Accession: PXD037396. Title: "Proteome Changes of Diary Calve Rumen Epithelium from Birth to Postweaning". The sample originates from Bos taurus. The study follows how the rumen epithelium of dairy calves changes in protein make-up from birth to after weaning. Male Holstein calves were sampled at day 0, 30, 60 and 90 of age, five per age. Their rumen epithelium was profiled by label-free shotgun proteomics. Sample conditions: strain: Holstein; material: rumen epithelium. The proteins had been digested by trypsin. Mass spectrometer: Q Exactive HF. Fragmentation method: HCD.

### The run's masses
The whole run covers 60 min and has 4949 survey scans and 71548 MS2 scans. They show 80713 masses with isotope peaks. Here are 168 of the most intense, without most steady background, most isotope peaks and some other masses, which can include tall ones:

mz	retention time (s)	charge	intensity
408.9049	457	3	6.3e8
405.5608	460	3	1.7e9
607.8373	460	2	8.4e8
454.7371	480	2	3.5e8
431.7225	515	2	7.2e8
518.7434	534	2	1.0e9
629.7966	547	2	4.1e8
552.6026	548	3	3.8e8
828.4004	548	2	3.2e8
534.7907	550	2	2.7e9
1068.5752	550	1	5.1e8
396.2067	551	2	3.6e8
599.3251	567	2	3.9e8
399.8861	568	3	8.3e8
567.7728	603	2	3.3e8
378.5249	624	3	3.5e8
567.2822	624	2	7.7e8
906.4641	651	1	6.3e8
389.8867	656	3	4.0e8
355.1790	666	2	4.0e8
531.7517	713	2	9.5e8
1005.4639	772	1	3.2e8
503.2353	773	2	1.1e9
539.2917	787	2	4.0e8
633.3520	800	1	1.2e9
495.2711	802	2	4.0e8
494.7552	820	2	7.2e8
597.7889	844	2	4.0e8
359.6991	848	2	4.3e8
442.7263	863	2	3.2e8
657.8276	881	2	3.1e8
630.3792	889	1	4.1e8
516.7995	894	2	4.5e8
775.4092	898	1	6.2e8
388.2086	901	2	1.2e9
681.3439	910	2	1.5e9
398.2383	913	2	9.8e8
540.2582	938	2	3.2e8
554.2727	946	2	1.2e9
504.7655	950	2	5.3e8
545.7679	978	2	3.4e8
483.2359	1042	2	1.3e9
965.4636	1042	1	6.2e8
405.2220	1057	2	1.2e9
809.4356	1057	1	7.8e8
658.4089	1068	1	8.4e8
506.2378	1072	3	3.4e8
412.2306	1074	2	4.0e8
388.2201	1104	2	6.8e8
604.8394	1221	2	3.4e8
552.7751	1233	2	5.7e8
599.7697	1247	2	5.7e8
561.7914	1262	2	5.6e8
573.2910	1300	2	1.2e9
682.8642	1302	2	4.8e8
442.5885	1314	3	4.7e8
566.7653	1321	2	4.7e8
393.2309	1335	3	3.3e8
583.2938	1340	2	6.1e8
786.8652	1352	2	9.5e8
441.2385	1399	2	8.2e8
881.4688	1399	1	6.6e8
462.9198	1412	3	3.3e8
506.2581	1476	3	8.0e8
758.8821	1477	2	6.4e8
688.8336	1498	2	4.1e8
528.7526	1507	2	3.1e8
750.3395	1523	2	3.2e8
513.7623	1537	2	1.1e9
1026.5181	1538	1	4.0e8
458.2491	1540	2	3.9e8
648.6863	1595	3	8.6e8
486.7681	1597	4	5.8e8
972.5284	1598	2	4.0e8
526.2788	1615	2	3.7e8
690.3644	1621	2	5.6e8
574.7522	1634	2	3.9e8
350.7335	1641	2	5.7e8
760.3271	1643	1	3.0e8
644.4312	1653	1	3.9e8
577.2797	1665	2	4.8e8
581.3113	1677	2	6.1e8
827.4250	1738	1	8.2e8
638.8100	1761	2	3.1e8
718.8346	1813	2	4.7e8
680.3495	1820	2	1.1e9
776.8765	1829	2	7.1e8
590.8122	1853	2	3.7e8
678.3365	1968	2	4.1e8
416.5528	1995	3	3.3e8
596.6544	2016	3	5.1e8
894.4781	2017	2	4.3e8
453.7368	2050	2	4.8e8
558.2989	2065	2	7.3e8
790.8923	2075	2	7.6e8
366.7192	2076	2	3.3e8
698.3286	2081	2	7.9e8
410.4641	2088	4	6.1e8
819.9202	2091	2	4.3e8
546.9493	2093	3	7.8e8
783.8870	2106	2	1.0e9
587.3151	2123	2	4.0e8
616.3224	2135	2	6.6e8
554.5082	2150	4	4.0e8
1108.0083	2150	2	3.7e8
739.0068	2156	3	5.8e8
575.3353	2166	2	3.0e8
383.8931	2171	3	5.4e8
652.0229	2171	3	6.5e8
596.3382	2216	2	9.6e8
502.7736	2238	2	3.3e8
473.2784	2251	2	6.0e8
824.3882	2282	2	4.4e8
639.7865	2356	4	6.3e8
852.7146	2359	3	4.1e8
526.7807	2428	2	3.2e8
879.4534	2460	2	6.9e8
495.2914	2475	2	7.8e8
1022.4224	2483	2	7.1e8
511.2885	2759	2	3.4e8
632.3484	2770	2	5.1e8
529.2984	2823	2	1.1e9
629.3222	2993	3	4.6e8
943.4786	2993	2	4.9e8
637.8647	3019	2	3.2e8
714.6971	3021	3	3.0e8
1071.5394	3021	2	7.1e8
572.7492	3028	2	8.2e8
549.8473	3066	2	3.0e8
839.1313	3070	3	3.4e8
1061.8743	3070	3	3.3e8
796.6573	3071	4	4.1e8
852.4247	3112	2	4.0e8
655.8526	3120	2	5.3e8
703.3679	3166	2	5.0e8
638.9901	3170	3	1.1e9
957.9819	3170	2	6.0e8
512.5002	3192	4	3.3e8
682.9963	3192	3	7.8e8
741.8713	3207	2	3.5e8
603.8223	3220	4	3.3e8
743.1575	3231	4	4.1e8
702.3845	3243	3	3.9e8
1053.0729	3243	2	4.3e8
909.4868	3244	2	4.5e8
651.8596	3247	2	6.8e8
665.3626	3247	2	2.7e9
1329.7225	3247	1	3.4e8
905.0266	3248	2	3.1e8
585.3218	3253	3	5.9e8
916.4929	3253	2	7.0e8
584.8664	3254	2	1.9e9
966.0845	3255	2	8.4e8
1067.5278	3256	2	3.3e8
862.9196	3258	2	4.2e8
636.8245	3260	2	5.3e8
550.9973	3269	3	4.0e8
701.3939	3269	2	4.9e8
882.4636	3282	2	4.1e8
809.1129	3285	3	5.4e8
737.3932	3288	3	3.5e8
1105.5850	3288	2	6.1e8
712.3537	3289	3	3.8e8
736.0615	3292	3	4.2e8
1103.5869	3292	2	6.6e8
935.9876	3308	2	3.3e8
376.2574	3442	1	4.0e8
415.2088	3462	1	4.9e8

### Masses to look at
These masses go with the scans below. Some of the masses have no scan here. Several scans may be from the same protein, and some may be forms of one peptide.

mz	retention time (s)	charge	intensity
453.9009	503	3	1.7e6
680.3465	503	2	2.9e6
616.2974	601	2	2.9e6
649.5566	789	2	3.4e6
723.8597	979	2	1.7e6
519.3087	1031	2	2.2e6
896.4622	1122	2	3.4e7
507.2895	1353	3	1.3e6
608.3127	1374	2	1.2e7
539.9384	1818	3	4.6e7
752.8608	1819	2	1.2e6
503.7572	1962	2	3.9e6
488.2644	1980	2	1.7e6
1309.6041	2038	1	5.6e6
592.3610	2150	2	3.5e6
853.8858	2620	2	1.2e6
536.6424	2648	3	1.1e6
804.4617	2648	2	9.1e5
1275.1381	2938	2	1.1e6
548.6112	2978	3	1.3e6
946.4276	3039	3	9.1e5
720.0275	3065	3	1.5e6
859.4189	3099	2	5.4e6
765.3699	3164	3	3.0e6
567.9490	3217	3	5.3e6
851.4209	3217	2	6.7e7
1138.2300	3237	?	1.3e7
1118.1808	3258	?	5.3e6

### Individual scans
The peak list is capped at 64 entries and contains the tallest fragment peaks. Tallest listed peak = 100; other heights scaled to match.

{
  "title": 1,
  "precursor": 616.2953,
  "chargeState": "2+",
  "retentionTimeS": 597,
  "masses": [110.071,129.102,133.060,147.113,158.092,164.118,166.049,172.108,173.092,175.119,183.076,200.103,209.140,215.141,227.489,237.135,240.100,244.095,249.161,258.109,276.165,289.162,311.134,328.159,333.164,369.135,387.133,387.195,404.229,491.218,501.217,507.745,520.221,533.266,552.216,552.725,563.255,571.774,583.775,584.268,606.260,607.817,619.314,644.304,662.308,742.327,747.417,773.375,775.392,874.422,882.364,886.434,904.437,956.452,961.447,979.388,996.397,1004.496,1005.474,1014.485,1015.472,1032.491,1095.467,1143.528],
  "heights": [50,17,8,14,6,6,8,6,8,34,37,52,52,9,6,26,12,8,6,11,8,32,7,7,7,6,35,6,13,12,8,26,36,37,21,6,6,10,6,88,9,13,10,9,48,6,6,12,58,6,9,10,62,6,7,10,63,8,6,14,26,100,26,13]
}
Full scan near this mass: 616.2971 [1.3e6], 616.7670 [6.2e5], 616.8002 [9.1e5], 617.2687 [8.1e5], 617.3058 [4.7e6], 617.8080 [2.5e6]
Ions assigned: {"y_1 +R": 175.119, "y_2 +T": 276.165, "y_3 +Q": 404.229, "y_4 +E": 533.266, "y_5 +E": 662.308, "y_6 +L": 775.392, "y_7 +E": 904.437, "y_8 +Q": 1032.491, "b_2 +AQ": 200.103, "b_3 +Q": 328.159, "y_1-NH3": 158.092, "y_3-NH3": 387.195, "y_5-H2O": 644.304, "y_8-H2O": 1014.485, "y_8-NH3": 1015.472, "y_8-H2O²⁺": 507.745, "y_9-NH3": 1143.528, "y_9-H2O²⁺": 571.774, "b_2-NH3": 183.076, "b_3-NH3": 311.134, "a_2": 172.108, "int(QE)": 258.109, "int(ELEE)": 501.217}
Possible peptides: {"AQQELEEQTR": 0.99}
Source protein: Moesin (MSN, Q2HJ49)

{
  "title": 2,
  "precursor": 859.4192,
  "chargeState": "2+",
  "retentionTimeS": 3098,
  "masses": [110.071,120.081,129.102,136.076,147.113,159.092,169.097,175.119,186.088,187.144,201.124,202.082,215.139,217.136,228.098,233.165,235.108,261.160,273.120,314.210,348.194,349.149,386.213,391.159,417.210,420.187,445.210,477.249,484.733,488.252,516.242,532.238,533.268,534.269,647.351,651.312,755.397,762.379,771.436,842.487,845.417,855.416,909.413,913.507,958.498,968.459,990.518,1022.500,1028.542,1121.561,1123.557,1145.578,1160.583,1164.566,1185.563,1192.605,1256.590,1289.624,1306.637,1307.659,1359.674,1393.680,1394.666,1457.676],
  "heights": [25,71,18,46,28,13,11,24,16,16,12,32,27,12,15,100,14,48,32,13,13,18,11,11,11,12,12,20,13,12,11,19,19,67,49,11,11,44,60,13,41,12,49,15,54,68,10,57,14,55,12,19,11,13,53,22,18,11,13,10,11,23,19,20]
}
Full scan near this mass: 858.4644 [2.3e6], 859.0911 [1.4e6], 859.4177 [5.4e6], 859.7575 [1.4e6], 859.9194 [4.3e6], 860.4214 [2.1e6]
Ions assigned: {"y_1 +K": 147.113, "y_4 +GC(cam)I": 477.249, "y_5 +G": 534.269, "y_6 +L": 647.351, "y_7 +D": 762.379, "y_8 +M(ox)": 909.413, "y_9 +L": 1022.500, "y_10 +Y": 1185.563, "y_11 +A": 1256.590, "y_13 +SN": 1457.676, "b_2 +LF": 261.160, "b_3 +S": 348.194, "b_5 +NA": 533.268, "y_1-H2O": 129.102, "y_8-CH4SO": 845.417, "y_9-CH4SO": 958.498, "y_10-CH4SO": 1121.561, "y_11-CH4SO": 1192.605, "y_12-CH4SO": 1306.637, "y_13-CH4SO": 1393.680, "b_4-NH3": 445.210, "b_5-NH3": 516.242, "a_2": 233.165, "int(NA)": 186.088, "int(SN)": 202.082, "int(FS)": 235.108, "int(SNA)": 273.120, "int(FSN)": 349.149, "int(FSNA)": 420.187, "imm(F)": 120.081, "imm(Y)": 136.076}
Possible peptides: {"LFSNAYLM(ox)DLGGC(cam)IK": 0.99}
Source protein: Aldehyde dehydrogenase 1A1 (ALDH1A1, P48644)

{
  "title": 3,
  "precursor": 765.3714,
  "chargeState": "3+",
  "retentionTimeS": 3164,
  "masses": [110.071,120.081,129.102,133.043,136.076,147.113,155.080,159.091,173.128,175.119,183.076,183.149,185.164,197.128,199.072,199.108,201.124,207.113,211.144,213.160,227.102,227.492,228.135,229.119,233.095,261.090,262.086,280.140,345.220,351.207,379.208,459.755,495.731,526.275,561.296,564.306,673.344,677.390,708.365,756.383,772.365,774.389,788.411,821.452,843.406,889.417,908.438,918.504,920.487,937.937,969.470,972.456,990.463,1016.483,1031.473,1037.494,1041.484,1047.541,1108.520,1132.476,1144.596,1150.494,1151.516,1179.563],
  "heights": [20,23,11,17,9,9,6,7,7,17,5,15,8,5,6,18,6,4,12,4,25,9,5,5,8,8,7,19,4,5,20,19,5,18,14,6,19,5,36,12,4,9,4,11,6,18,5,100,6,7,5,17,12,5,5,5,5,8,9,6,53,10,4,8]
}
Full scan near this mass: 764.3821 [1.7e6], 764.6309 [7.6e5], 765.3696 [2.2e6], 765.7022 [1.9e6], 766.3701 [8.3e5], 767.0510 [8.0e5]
Ions assigned: {"y_1 +R": 175.119, "y_3 +LG": 345.220, "y_5 +SE": 561.296, "y_6 +F": 708.365, "y_7 +L": 821.452, "y_8 +P": 918.504, "y_8²⁺": 459.755, "y_9 +E": 1047.541, "y_10 +P": 1144.596, "b_3 +AAH": 280.140, "b_4 +V": 379.208, "b_5 +F": 526.275, "b_6 +F": 673.344, "b_7 +T": 774.389, "b_8 +D": 889.417, "b_9 +T": 990.463, "b_9²⁺": 495.731, "b_10 +C(cam)": 1150.494, "b_7-H2O": 756.383, "b_9-H2O": 972.456, "b_10-H2O": 1132.476, "int(PL-CO)": 183.149, "int(PE-CO)": 199.108, "int(PL)": 211.144, "int(PE)": 227.102, "int(TC(cam))": 262.086, "imm(H)": 110.071, "imm(F)": 120.081, "imm(C(cam))": 133.043}
Possible peptides: {"AAHVFFTDTC(cam)PEPLFSELGR": 0.99}
Source protein: Syntaxin-binding protein 1 (STXBP2, F1MHC2)

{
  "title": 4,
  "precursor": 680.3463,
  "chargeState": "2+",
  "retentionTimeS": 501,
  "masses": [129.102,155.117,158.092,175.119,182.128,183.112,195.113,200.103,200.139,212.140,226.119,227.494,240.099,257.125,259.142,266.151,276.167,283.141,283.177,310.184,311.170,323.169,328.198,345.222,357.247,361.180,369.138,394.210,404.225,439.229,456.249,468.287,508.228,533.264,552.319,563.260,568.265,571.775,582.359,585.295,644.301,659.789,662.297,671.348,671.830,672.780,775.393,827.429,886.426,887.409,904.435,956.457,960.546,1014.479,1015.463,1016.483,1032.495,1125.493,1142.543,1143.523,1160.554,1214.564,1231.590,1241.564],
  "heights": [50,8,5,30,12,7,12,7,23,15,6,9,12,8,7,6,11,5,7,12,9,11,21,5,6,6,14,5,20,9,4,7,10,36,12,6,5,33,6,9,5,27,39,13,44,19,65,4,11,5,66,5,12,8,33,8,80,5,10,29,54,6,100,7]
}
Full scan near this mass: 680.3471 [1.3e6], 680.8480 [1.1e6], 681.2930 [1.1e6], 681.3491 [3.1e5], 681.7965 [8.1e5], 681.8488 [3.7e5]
Against scan 1, this peptide measures about 128.10 Da heavier. Recurring here: that scan's y_1, y_2, y_3, y_4, y_6, y_7 and y_8. Shifted by that mass: that scan's b_2 to 328.198 (b_3 here).
Ions assigned: {"y_1 +R": 175.119, "y_2 +T": 276.167, "y_3 +Q": 404.225, "y_4 +E": 533.264, "y_6 +LE": 775.393, "y_7 +E": 904.435, "y_8 +Q": 1032.495, "y_9 +Q": 1160.554, "y_10 +A": 1231.590, "b_2 +KA": 200.139, "b_3 +Q": 328.198, "b_4 +Q": 456.249, "b_5 +E": 585.295, "b_7 +LE": 827.429, "b_8 +E": 956.457, "y_1-NH3": 158.092, "y_2-NH3": 259.142, "y_5-H2O": 644.301, "y_7-H2O": 886.426, "y_7-NH3": 887.409, "y_8-H2O": 1014.479, "y_8-NH3": 1015.463, "y_9-H2O": 1142.543, "y_9-NH3": 1143.523, "y_9-H2O²⁺": 571.775, "y_10-NH3": 1214.564, "b_2-H2O": 182.128, "b_2-NH3": 183.112, "b_3-H2O": 310.184, "b_3-NH3": 311.170, "b_4-NH3": 439.229, "b_5-NH3": 568.265, "prec-H2O²⁺": 671.348, "prec-NH3²⁺": 671.830, "int(AQ)": 200.103, "int(QQ)": 257.125}
Possible peptides: {"KAQQELEEQTR": 0.99}
Source protein: Moesin (MSN, Q2HJ49)

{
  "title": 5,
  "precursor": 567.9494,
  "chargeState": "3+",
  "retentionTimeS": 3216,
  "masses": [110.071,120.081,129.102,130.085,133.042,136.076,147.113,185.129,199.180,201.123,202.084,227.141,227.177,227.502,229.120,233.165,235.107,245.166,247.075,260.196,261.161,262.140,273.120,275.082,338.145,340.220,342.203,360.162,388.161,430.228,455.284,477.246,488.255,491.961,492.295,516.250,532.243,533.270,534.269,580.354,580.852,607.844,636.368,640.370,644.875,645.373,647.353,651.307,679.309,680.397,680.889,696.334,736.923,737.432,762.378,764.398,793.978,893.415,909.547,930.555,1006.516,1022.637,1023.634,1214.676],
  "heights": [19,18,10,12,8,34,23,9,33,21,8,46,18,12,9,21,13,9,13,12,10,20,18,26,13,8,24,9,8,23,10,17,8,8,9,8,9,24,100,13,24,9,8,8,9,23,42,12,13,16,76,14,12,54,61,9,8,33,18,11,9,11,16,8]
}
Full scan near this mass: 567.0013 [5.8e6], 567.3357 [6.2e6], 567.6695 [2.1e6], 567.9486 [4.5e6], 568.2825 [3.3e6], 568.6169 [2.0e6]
Compared with scan 2, this peptide measures about 16.00 Da lighter. Recurring here: scan 2's b_2, b_5, y_1, y_4, y_5, y_6 and y_7. Shifted by that mass: scan 2's y_8 to 893.415, y_9 to 1006.516.
Ions assigned: {"y_1 +K": 147.113, "y_2 +I": 260.196, "y_4 +GC(cam)": 477.246, "y_5 +G": 534.269, "y_6 +L": 647.353, "y_7 +D": 762.378, "y_8 +M": 893.415, "y_9 +L": 1006.516, "b_2 +LF": 261.161, "b_5 +SNA": 533.270, "b_6 +Y": 696.334, "y_1-H2O": 129.102, "y_1-NH3": 130.085, "b_5-NH3": 516.250, "b_6-NH3": 679.309, "a_2": 233.165, "int(SNA)": 273.120, "int(GGC(cam))": 275.082, "int(LGGC(cam))": 388.161, "imm(F)": 120.081, "imm(C(cam))": 133.042, "imm(Y)": 136.076}
Possible peptides: {"LFSNAYLMDLGGC(cam)IK": 0.99}
Source protein: Aldehyde dehydrogenase 1A1 (ALDH1A1, P48644)

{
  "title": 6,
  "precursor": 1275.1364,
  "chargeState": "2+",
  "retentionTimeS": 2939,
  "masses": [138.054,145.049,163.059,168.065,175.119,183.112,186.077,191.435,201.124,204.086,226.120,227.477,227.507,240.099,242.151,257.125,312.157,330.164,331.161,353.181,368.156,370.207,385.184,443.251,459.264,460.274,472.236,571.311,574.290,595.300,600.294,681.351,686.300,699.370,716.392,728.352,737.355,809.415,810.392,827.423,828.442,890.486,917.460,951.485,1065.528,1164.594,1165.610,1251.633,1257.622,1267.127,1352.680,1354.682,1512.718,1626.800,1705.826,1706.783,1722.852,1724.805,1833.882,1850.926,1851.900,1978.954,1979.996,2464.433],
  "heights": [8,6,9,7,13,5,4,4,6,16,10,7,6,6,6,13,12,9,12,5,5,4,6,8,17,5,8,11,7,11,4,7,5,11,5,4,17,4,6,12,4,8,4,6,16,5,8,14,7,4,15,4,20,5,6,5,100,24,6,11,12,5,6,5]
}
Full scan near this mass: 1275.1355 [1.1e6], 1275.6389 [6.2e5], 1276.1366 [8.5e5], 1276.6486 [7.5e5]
Ions assigned: {"y_1 +R": 175.119, "y_4 +NAV": 459.264, "y_5 +D": 574.290, "y_6 +Y": 737.355, "y_8 +TI": 951.485, "y_9 +N": 1065.528, "y_10 +V": 1164.594, "y_11 +S": 1251.633, "y_12 +T": 1352.680, "y_13 +C(cam)": 1512.718, "y_15 +PL": 1722.852, "y_16 +Q": 1850.926, "y_17 +Q": 1978.954, "b_2 +VT": 201.124, "b_3 +E": 330.164, "b_4 +L": 443.251, "b_5 +Q": 571.311, "b_6 +Q": 699.370, "b_7 +Q": 827.423, "y_15-NH3": 1705.826, "y_16-NH3": 1833.882, "y_16-NH3²⁺": 917.460, "b_2-H2O": 183.112, "b_3-H2O": 312.157, "b_6-H2O": 681.351, "b_7-H2O": 809.415, "b_7-NH3": 810.392, "int(QP)": 226.120, "int(LQ)": 242.151, "int(QQ)": 257.125, "int(LQQ)": 370.207, "int(QQQ)": 385.184, "int(TELQ)": 472.236}
Possible peptides: {"VTELQQQPLC(cam)TSVNTIYDNAVR": 0.99}
Source protein: Leucine-rich repeat-containing protein 59 (LRRC59, Q5E9X4)

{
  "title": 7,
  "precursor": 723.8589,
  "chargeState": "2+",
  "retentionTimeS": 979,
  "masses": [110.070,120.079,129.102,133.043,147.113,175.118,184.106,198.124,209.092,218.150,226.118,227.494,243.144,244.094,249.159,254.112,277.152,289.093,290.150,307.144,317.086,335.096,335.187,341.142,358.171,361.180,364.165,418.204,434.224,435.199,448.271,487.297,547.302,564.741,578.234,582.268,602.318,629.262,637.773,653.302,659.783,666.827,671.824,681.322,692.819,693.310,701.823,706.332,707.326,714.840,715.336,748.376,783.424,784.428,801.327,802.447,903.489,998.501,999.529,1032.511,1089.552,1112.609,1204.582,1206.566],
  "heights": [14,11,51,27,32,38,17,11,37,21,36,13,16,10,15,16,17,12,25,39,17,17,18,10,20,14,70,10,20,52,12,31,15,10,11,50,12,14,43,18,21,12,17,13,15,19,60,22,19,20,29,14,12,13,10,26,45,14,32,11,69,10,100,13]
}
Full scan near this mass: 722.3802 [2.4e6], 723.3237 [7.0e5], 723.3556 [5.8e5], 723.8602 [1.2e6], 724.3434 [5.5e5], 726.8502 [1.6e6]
Ions assigned: {"y_1 +R": 175.118, "y_4 +IAQ": 487.297, "y_5 +D": 602.318, "y_7 +SL": 802.447, "y_8 +T": 903.489, "y_10 +GE": 1089.552, "y_11 +D": 1204.582, "b_2 +NK": 243.144, "b_3 +D": 358.171, "y_7-H2O": 784.428, "b_2-NH3": 226.118, "b_3-NH3": 341.142}
Possible peptides: {"NKDGETSLDIAQR": 0.99}
Source protein: Ankyrin repeat domain 22 (ANKRD22, A2VDV1)

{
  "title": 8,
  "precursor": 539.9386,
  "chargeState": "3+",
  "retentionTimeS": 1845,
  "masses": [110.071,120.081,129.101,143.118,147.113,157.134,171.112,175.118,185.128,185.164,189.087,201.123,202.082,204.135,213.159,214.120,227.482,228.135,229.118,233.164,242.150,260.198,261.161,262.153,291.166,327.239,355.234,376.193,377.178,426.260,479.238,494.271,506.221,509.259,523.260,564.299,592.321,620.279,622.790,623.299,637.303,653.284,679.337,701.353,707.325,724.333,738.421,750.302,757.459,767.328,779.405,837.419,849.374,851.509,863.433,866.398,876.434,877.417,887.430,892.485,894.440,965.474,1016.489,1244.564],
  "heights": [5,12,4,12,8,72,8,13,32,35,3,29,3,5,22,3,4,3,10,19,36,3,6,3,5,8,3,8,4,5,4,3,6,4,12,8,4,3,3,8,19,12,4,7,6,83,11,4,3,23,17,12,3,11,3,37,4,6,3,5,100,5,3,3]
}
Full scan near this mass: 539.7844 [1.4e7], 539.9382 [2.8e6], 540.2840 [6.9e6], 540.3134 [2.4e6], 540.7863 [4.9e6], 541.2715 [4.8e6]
Ions assigned: {"y_1 +K": 147.113, "y_2 +G": 204.135, "y_3 +S": 291.166, "y_6 +SSV": 564.299, "y_7 +H": 701.353, "y_8 +W": 887.430, "y_9 +E": 1016.489, "y_11 +NN": 1244.564, "y_11²⁺": 622.790, "y_12²⁺ +I": 679.337, "b_2 +IF": 261.161, "y_1-H2O": 129.101, "a_2": 233.164, "imm(H)": 110.071, "imm(F)": 120.081}
Possible peptides: {"IFINNEWHSSVSGK": 0.90}
Source protein: Aldehyde dehydrogenase 1A1 (ALDH1A1, P48644)

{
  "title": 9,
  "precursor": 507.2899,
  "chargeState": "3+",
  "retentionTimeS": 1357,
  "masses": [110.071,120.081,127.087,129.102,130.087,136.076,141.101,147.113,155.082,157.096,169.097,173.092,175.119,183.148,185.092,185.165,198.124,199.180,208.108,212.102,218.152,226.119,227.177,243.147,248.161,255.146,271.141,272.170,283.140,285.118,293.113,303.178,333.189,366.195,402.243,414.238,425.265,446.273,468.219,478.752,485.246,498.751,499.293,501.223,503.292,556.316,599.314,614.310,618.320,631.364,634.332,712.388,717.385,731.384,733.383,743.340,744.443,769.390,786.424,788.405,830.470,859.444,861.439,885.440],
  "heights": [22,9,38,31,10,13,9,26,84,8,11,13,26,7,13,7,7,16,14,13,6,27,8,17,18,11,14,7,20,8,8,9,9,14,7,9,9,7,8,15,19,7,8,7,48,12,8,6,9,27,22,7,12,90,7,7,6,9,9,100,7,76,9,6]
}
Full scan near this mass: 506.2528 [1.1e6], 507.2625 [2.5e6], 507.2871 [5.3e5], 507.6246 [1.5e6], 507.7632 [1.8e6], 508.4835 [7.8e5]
Ions assigned: {"y_1 +K": 147.113, "y_2 +T": 248.161, "y_5 +HVD": 599.314, "y_6 +I": 712.388, "b_4": 485.246, "y_1-H2O": 129.102, "y_1-NH3": 130.087, "y_3-H2O²⁺": 173.092, "b_2-H2O²⁺": 120.081, "b_4-NH3": 468.219, "b_5-NH3²⁺": 283.140, "imm(H)": 110.071}
Possible peptides: {"KQNNPLLIHVDTK": 0.90}
Source protein: Prolyl endopeptidase (PREP, Q9XTA2)

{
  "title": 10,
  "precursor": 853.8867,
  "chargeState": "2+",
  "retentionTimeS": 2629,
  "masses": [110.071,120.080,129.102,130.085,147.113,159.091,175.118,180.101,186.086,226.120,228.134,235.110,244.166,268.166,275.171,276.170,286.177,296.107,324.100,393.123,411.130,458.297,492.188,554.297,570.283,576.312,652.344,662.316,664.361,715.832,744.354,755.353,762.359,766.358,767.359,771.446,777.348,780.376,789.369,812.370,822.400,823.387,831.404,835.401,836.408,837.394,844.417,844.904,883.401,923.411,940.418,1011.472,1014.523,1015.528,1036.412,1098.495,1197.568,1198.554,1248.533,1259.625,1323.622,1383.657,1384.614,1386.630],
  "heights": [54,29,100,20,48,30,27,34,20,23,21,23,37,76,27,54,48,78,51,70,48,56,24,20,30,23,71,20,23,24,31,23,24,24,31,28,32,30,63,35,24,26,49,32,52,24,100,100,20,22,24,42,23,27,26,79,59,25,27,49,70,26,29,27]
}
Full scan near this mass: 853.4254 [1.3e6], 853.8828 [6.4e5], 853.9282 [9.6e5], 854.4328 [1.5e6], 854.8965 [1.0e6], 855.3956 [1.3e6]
Ions assigned: {"y_1 +K": 147.113, "y_6": 652.344, "y_7 +C(cam)": 812.370, "y_8 +Q": 940.418, "y_9 +A": 1011.472, "y_10 +S": 1098.495, "y_11 +V": 1197.568, "y_13 +SV": 1383.657, "b_2 +C(cam)Y": 324.100, "b_3 +S": 411.130, "y_1-H2O": 129.102, "y_1-NH3": 130.085, "y_2-H2O": 276.170, "y_8-NH3": 923.411, "b_3-H2O": 393.123, "b_4-H2O": 492.188, "a_2": 296.107, "int(SVV-H2O)": 268.166, "int(SVV)": 286.177, "imm(F)": 120.080}
Possible peptides: {"C(cam)YSVVSAQC(cam)PFGGFK": 0.99}
Source protein: Aldehyde dehydrogenase 1A1 (ALDH1A1, P48644)

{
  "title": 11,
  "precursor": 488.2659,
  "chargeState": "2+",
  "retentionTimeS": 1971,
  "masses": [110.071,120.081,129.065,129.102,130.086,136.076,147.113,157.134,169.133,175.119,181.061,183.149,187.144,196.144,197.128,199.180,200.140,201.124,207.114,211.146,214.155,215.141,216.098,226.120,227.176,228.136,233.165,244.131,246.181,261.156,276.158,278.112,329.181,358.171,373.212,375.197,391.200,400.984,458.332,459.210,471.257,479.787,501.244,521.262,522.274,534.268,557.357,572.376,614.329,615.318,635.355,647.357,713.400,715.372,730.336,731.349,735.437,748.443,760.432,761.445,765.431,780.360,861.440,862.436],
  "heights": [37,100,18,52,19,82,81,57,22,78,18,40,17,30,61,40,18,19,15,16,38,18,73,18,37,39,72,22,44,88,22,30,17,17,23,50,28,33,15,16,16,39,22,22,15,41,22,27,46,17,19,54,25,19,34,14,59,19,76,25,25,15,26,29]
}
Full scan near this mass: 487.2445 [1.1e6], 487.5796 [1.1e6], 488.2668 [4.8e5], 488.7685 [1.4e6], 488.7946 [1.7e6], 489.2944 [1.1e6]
Ions assigned: {"y_1 +R": 175.119, "y_4 +IMD": 534.268, "y_5 +L": 647.357, "y_6 +L": 760.432, "b_2 +SQ": 216.098, "b_3 +L": 329.181}
Possible peptides: {"SQLLIMDR": 0.60, "IISQC(cam)LNK": 0.15, "something unlisted": 0.25}
The fragments do not clearly separate these candidates.
Source protein: Syntaxin-binding protein 1 (STXBP2, F1MHC2), if the peptide is right

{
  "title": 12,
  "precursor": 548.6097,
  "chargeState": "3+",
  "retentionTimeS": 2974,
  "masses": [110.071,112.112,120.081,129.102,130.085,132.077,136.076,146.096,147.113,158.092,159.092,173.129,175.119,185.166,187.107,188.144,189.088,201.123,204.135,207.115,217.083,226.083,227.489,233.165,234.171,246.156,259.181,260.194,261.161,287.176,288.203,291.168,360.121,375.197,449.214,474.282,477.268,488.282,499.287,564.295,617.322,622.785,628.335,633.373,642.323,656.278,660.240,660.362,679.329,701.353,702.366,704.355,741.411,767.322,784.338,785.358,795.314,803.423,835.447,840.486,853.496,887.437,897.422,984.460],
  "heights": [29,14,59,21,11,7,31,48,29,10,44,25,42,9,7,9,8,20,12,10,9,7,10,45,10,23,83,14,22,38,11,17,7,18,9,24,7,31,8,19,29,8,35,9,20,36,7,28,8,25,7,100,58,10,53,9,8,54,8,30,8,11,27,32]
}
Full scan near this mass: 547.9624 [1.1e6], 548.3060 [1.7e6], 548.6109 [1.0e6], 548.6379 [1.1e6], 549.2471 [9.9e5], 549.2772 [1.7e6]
Relative to scan 8, the neutral mass is about 26.01 Da heavier. Recurring here: that scan's y_1, y_2, y_3, y_6, y_7, y_8, y_11²⁺ and y_12²⁺. Shifted by that mass: scan 8's b_2 to 287.176.
Ions assigned: {"y_1 +K": 147.113, "y_2 +G": 204.135, "y_3 +S": 291.168, "y_5 +SV": 477.268, "y_6 +S": 564.295, "y_7 +H": 701.353, "y_8 +W": 887.437, "y_11²⁺ +NNE": 622.785, "y_12²⁺ +I": 679.329, "b_2 +(+26)-IF": 287.176, "b_5 +INN": 628.335, "y_1-H2O": 129.102, "y_1-NH3": 130.085, "y_2-NH3": 187.107, "a_1": 112.112, "a_2": 259.181, "imm(H)": 110.071, "imm(F)": 120.081, "imm(W)": 159.092}
Possible peptides: {"(+26)-IFINNEWHSSVSGK": 0.85, "something unlisted": 0.15}
Source protein: Aldehyde dehydrogenase 1A1 (ALDH1A1, P48644)

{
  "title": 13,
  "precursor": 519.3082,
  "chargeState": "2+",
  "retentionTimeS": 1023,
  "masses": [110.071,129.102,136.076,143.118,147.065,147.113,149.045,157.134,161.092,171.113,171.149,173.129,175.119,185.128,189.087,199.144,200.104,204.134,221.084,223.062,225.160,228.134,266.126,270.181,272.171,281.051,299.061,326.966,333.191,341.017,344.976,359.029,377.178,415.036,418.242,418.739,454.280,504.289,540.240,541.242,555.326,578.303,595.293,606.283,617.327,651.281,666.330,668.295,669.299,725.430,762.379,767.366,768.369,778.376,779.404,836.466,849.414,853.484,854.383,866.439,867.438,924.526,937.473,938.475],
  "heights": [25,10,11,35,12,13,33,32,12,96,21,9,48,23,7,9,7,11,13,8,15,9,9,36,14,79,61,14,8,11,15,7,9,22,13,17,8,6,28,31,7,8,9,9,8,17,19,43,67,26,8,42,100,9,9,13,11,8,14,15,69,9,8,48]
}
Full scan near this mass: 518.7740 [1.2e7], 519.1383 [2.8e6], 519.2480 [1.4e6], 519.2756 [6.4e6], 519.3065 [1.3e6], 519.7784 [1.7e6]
Ions assigned: {"y_1 +K": 147.113, "y_2 +G": 204.134, "y_4 +HL": 454.280, "y_5 +T": 555.326, "y_7 +GL": 725.430, "y_8 +Q": 853.484, "y_9 +A": 924.526, "b_2 +LA": 185.128, "y_1-H2O": 129.102, "y_8-NH3": 836.466, "y_8-H2O²⁺": 418.242, "y_8-NH3²⁺": 418.739, "a_2": 157.134, "imm(H)": 110.071}
Possible peptides: {"LAQGLTHLGK": 0.90}
Source protein: 26S proteasome non-ATPase regulatory subunit 2 (PSMD2, P56701)

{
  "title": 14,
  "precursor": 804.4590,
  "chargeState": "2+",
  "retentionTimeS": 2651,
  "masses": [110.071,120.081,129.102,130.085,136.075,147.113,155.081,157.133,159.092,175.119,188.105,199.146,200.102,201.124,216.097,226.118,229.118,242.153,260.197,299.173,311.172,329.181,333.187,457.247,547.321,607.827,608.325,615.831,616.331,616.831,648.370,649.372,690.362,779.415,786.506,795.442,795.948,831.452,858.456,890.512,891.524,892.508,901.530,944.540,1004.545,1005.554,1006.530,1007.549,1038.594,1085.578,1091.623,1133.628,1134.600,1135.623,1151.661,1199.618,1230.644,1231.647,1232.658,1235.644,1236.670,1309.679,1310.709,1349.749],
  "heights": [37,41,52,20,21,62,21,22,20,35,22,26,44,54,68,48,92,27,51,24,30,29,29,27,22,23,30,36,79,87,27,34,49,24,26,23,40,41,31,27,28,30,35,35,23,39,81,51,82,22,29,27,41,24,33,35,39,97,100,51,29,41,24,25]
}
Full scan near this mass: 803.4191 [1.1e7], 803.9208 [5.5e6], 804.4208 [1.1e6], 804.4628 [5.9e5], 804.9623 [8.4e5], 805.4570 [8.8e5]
Ions assigned: {"y_1 +K": 147.113, "y_2 +L": 260.197, "y_8": 786.506, "y_9 +D": 901.530, "y_10 +H": 1038.594, "b_2 +NT": 216.097, "b_3 +L": 329.181, "b_9": 1006.530, "b_12 +TGA": 1235.644, "y_1-H2O": 129.102, "y_1-NH3": 130.085, "b_3-H2O": 311.172, "b_6-NH3": 690.362, "a_2": 188.105, "prec-NH3²⁺": 795.948, "imm(H)": 110.071}
Possible peptides: {"NTLQLHDLATGALLK": 0.99}
Source protein: a variant or close relative of Prolyl endopeptidase (PREP, Q9XTA2)

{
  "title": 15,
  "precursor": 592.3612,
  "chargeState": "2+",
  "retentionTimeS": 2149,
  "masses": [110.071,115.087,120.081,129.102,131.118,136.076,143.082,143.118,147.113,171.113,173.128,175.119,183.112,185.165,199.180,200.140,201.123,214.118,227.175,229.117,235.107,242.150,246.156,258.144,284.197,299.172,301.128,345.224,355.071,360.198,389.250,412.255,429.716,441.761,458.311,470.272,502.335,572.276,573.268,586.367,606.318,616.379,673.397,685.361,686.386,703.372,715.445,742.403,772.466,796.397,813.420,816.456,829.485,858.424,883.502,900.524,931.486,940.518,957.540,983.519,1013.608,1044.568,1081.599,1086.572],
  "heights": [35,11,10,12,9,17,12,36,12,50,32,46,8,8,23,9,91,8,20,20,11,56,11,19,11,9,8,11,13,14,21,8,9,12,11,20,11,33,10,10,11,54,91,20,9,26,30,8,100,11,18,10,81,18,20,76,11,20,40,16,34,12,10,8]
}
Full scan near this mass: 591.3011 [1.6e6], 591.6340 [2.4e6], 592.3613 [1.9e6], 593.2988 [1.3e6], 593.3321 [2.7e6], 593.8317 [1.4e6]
Ions assigned: {"y_1 +R": 175.119, "y_2 +A": 246.156, "y_3 +V": 345.224, "y_4 +I": 458.311, "y_5 +Q": 586.367, "y_6 +S": 673.397, "y_7 +V": 772.466, "y_8 +Q": 900.524, "y_9 +I": 1013.608, "b_2 +AV": 171.113, "b_3 +I": 284.197, "b_4 +Q": 412.255, "y_8-NH3": 883.502, "y_8-H2O²⁺": 441.761, "a_2": 143.118}
Possible peptides: {"AVIQVSQIVAR": 0.99}
Source protein: L-xylulose reductase (DCXR, Q1JP75)
Probable co-eluting peptide: DLQNVNITLR (2+, m/z 593.33): b_2 229.117, y_3 389.250, y_4 502.335, y_5 616.379, y_6 715.445, y_7 829.485, y_8 957.540

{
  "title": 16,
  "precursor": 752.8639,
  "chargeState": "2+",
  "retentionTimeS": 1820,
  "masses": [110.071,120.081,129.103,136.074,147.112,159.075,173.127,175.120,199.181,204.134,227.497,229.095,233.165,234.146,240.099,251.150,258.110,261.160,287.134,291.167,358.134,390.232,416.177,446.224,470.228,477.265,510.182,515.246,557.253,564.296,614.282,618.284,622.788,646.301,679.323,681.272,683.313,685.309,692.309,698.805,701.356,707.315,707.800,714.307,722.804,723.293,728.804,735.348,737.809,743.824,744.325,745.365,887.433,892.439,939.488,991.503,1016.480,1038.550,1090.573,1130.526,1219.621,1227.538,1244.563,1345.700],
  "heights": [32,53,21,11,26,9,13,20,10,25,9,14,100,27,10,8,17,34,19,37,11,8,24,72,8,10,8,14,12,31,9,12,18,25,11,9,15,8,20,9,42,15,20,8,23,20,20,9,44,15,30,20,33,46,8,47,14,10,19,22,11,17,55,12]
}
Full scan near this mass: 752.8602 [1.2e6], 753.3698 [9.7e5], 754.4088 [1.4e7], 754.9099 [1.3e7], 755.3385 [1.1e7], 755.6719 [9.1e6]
Relative to scan 8, the neutral mass is about 113.08 Da lighter. The two peak together, so the shorter may have broken off the longer in the ion source. The peaks in common include that scan's y_3, y_6, y_7, y_8, y_9, y_11, y_11²⁺ and y_12²⁺.
Ions assigned: {"y_1 +K": 147.112, "y_2 +G": 204.134, "y_3 +S": 291.167, "y_4 +V": 390.232, "y_5 +S": 477.265, "y_6 +S": 564.296, "y_7 +H": 701.356, "y_8 +W": 887.433, "y_9 +E": 1016.480, "y_10 +N": 1130.526, "y_11 +N": 1244.563, "y_11²⁺": 622.788, "y_12²⁺ +I": 679.323, "b_2 +FI": 261.160, "b_5 +NNE": 618.284, "y_1-H2O": 129.103, "y_10-NH3²⁺": 557.253, "y_11-NH3": 1227.538, "a_2": 233.165, "int(NN)": 229.095, "int(NNE)": 358.134, "imm(H)": 110.071, "imm(F)": 120.081}
Possible peptides: {"FINNEWHSSVSGK": 0.99}
Source protein: Aldehyde dehydrogenase 1A1 (ALDH1A1, P48644)

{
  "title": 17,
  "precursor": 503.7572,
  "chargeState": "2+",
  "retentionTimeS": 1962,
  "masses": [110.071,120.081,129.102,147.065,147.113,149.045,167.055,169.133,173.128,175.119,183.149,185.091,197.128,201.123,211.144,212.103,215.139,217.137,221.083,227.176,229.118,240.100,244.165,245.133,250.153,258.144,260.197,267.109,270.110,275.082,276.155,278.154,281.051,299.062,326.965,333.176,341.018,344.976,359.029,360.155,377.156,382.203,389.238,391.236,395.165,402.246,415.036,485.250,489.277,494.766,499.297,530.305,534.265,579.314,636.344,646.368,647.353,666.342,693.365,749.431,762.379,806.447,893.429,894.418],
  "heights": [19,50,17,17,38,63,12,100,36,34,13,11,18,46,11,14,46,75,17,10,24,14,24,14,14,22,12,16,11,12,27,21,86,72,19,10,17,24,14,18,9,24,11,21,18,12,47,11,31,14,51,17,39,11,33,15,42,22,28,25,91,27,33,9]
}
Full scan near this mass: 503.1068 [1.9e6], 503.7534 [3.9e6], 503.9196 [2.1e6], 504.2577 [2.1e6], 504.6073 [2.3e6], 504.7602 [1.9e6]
Against scan 5, this peptide measures about 695.33 Da lighter. Recurring here: that scan's y_1, y_2, y_5, y_6, y_7 and y_8.
Ions assigned: {"y_1 +K": 147.113, "y_2 +I": 260.197, "y_5 +GGC(cam)": 534.265, "y_6 +L": 647.353, "y_7 +D": 762.379, "y_8 +M": 893.429, "b_2 +LM": 245.133, "b_3 +D": 360.155, "y_1-H2O": 129.102, "a_2": 217.137, "int(GGC(cam))": 275.082}
Possible peptides: {"LMDLGGC(cam)IK": 0.99}
Source protein: Aldehyde dehydrogenase 1A1 (ALDH1A1, P48644)

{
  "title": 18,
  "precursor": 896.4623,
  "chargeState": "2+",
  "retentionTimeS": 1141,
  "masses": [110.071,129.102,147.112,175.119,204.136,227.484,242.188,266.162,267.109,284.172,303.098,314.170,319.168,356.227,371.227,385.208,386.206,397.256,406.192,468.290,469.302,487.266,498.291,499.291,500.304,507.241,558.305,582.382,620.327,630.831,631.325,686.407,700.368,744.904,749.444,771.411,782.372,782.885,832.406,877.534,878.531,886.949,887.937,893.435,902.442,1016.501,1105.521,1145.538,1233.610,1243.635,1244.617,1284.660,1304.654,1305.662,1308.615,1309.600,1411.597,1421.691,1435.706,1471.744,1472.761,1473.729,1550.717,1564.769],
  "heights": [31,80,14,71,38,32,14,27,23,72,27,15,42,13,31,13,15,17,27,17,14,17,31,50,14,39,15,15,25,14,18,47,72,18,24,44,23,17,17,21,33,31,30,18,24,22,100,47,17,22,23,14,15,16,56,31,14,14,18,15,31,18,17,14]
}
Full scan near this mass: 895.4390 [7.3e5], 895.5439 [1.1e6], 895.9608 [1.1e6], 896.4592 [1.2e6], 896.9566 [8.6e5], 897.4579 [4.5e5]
Ions assigned: {"y_1 +R": 175.119, "y_6": 700.368, "y_7 +A": 771.411, "y_7²⁺": 386.206, "y_8 +M": 902.442, "y_9 +N": 1016.501, "y_10 +E": 1145.538, "y_11 +Y": 1308.615, "y_12 +I": 1421.691, "y_13 +E": 1550.717, "b_2 +LK": 242.188, "b_3 +E": 371.227, "prec-NH3²⁺": 887.937}
Possible peptides: {"LKEIYENMAPGENKR": 0.90, "KLEIYENMAPGENKR": 0.05}
The peaks leave doubt about the order of one residue pair.
Source protein: 26S proteasome non-ATPase regulatory subunit 2 (PSMD2, P56701)

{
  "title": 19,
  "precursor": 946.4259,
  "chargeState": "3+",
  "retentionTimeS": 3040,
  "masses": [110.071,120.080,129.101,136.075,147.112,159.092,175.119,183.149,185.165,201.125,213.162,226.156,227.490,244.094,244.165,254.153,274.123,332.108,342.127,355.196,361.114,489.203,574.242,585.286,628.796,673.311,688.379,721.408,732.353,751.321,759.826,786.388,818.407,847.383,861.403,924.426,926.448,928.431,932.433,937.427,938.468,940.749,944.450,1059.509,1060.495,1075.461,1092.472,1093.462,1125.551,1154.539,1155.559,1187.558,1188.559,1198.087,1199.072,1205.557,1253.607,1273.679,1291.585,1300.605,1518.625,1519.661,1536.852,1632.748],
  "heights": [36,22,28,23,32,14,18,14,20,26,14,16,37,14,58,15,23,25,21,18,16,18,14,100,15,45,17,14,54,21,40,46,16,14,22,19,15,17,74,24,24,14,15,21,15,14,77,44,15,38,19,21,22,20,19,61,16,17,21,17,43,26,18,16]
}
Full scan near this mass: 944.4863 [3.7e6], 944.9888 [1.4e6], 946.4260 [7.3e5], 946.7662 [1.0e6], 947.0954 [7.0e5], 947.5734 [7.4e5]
Ions assigned: {"y_1 +K": 147.112, "y_2 +P": 244.165, "y_5 +PDE": 585.286, "y_6 +F": 732.353, "y_7 +E": 861.403, "y_8 +A": 932.433, "y_9 +C(cam)": 1092.472, "y_10 +L": 1205.557, "b_2 +LC(cam)": 274.123, "b_4 +YH": 574.242, "b_5 +V": 673.311, "b_6 +L": 786.388, "b_8 +GT": 944.450, "b_9 +D": 1059.509, "b_10 +Q": 1187.558, "b_13 +SED": 1518.625, "b_13²⁺": 759.826, "y_1-H2O": 129.101, "y_2-H2O": 226.156, "y_3-H2O": 355.196, "y_9-NH3": 1075.461, "y_11-H2O": 1300.605, "b_8-H2O": 926.448, "b_11-H2O²⁺": 628.796, "b_13-NH3²⁺": 751.321, "int(DQ)": 244.094, "int(SED)": 332.108, "int(PDE)": 342.127, "int(C(cam)AE)": 361.114, "imm(H)": 110.071, "imm(F)": 120.080, "imm(Y)": 136.075, "b_10 M+1": 1188.559}
Possible peptides: {"LC(cam)YHVLGTDQSEDILC(cam)AEFPDEPK as its M+1 isotope": 0.85, "something unlisted": 0.15}
Source protein: Prolyl endopeptidase (PREP, Q9XTA2)

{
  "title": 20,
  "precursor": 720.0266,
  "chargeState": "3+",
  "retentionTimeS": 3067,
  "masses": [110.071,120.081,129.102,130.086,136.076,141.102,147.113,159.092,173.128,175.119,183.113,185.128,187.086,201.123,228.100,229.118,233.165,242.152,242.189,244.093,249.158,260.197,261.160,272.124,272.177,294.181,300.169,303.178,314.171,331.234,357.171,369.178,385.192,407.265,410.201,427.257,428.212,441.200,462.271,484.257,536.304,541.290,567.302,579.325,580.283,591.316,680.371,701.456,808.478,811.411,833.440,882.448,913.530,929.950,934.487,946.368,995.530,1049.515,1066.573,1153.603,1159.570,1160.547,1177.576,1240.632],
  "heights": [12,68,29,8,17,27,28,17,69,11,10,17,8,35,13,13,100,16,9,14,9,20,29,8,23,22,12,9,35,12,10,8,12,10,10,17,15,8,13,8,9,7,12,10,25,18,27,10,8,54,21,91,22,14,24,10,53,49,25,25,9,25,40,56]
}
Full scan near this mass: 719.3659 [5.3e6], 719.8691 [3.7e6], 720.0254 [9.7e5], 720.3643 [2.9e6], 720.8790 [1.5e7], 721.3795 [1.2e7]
Ions assigned: {"y_1 +K": 147.113, "y_2 +L": 260.197, "y_7": 701.456, "y_9 +PN(deam)": 913.530, "y_16²⁺": 929.950, "b_2 +LW": 300.169, "y_1-H2O": 129.102, "y_1-NH3": 130.086, "y_11-NH3": 1153.603, "a_2": 272.177, "imm(H)": 110.071, "imm(Y)": 136.076, "imm(W)": 159.092}
Possible peptides: {"LWYC(cam)DLHQEPN(deam)GITGILK": 0.80, "something unlisted": 0.20}
Source protein: Prolyl endopeptidase (PREP, Q9XTA2), if the peptide is right

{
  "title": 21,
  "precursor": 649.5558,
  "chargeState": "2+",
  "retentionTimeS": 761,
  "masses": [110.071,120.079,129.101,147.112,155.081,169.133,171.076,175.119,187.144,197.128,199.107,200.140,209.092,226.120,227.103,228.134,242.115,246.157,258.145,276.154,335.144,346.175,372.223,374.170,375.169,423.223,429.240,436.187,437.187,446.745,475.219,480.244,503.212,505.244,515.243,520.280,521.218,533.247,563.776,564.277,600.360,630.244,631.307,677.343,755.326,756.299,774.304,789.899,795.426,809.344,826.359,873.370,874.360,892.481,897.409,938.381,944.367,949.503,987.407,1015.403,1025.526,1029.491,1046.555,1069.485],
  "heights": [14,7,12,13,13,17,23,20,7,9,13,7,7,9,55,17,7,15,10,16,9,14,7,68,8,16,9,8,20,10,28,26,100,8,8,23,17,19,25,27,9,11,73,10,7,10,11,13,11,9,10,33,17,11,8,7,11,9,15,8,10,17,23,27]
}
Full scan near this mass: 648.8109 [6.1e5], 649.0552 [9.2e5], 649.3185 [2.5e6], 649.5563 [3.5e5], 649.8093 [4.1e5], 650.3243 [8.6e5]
Ions assigned: none
Possible peptides: none found

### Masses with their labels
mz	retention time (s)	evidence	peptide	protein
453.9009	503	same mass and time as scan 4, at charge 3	KAQQELEEQTR	MSN
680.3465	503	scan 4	KAQQELEEQTR	MSN
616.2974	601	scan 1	AQQELEEQTR	MSN
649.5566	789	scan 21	no label	-
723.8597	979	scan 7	NKDGETSLDIAQR	ANKRD22
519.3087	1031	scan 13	LAQGLTHLGK	PSMD2
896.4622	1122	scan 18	LKEIYENMAPGENKR	PSMD2
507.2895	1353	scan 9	KQNNPLLIHVDTK	PREP
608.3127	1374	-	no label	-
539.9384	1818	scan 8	IFINNEWHSSVSGK	ALDH1A1
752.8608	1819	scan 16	FINNEWHSSVSGK	ALDH1A1
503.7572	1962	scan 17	LMDLGGC(cam)IK	ALDH1A1
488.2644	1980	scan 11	SQLLIMDR (uncertain)	STXBP2, if the peptide is right
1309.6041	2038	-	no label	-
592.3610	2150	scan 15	AVIQVSQIVAR	DCXR
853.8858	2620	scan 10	C(cam)YSVVSAQC(cam)PFGGFK	ALDH1A1
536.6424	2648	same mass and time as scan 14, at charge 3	NTLQLHDLATGALLK	a variant or close relative of PREP
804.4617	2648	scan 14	NTLQLHDLATGALLK	a variant or close relative of PREP
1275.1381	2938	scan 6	VTELQQQPLC(cam)TSVNTIYDNAVR	LRRC59
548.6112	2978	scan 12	(+26)-IFINNEWHSSVSGK	ALDH1A1
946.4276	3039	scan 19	LC(cam)YHVLGTDQSEDILC(cam)AEFPDEPK as its M+1 isotope	PREP
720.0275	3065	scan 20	LWYC(cam)DLHQEPN(deam)GITGILK (uncertain)	PREP, if the peptide is right
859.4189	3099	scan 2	LFSNAYLM(ox)DLGGC(cam)IK	ALDH1A1
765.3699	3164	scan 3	AAHVFFTDTC(cam)PEPLFSELGR	STXBP2
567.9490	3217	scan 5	LFSNAYLMDLGGC(cam)IK	ALDH1A1
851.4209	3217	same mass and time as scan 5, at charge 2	LFSNAYLMDLGGC(cam)IK	ALDH1A1
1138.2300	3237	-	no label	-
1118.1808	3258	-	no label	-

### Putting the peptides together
- Scans 1 and 4: 2 peptides of Moesin (MSN, Q2HJ49). These scans cover residues 360-370 of its 577 residues.
- Scans 2, 5, 8, 10, 12, 16 and 17: 5 peptides of Aldehyde dehydrogenase 1A1 (ALDH1A1, P48644). These scans cover residues 23-36, 114-128 and 456-470 of its 501 residues.
- Scans 9, 14 and 19: 3 peptides of Prolyl endopeptidase (PREP, Q9XTA2) or of its close relatives. Scan 20 may belong here too.
- Scans 13 and 18: 2 peptides of 26S proteasome non-ATPase regulatory subunit 2 (PSMD2, P56701). These scans cover residues 106-120 and 764-773 of its 908 residues.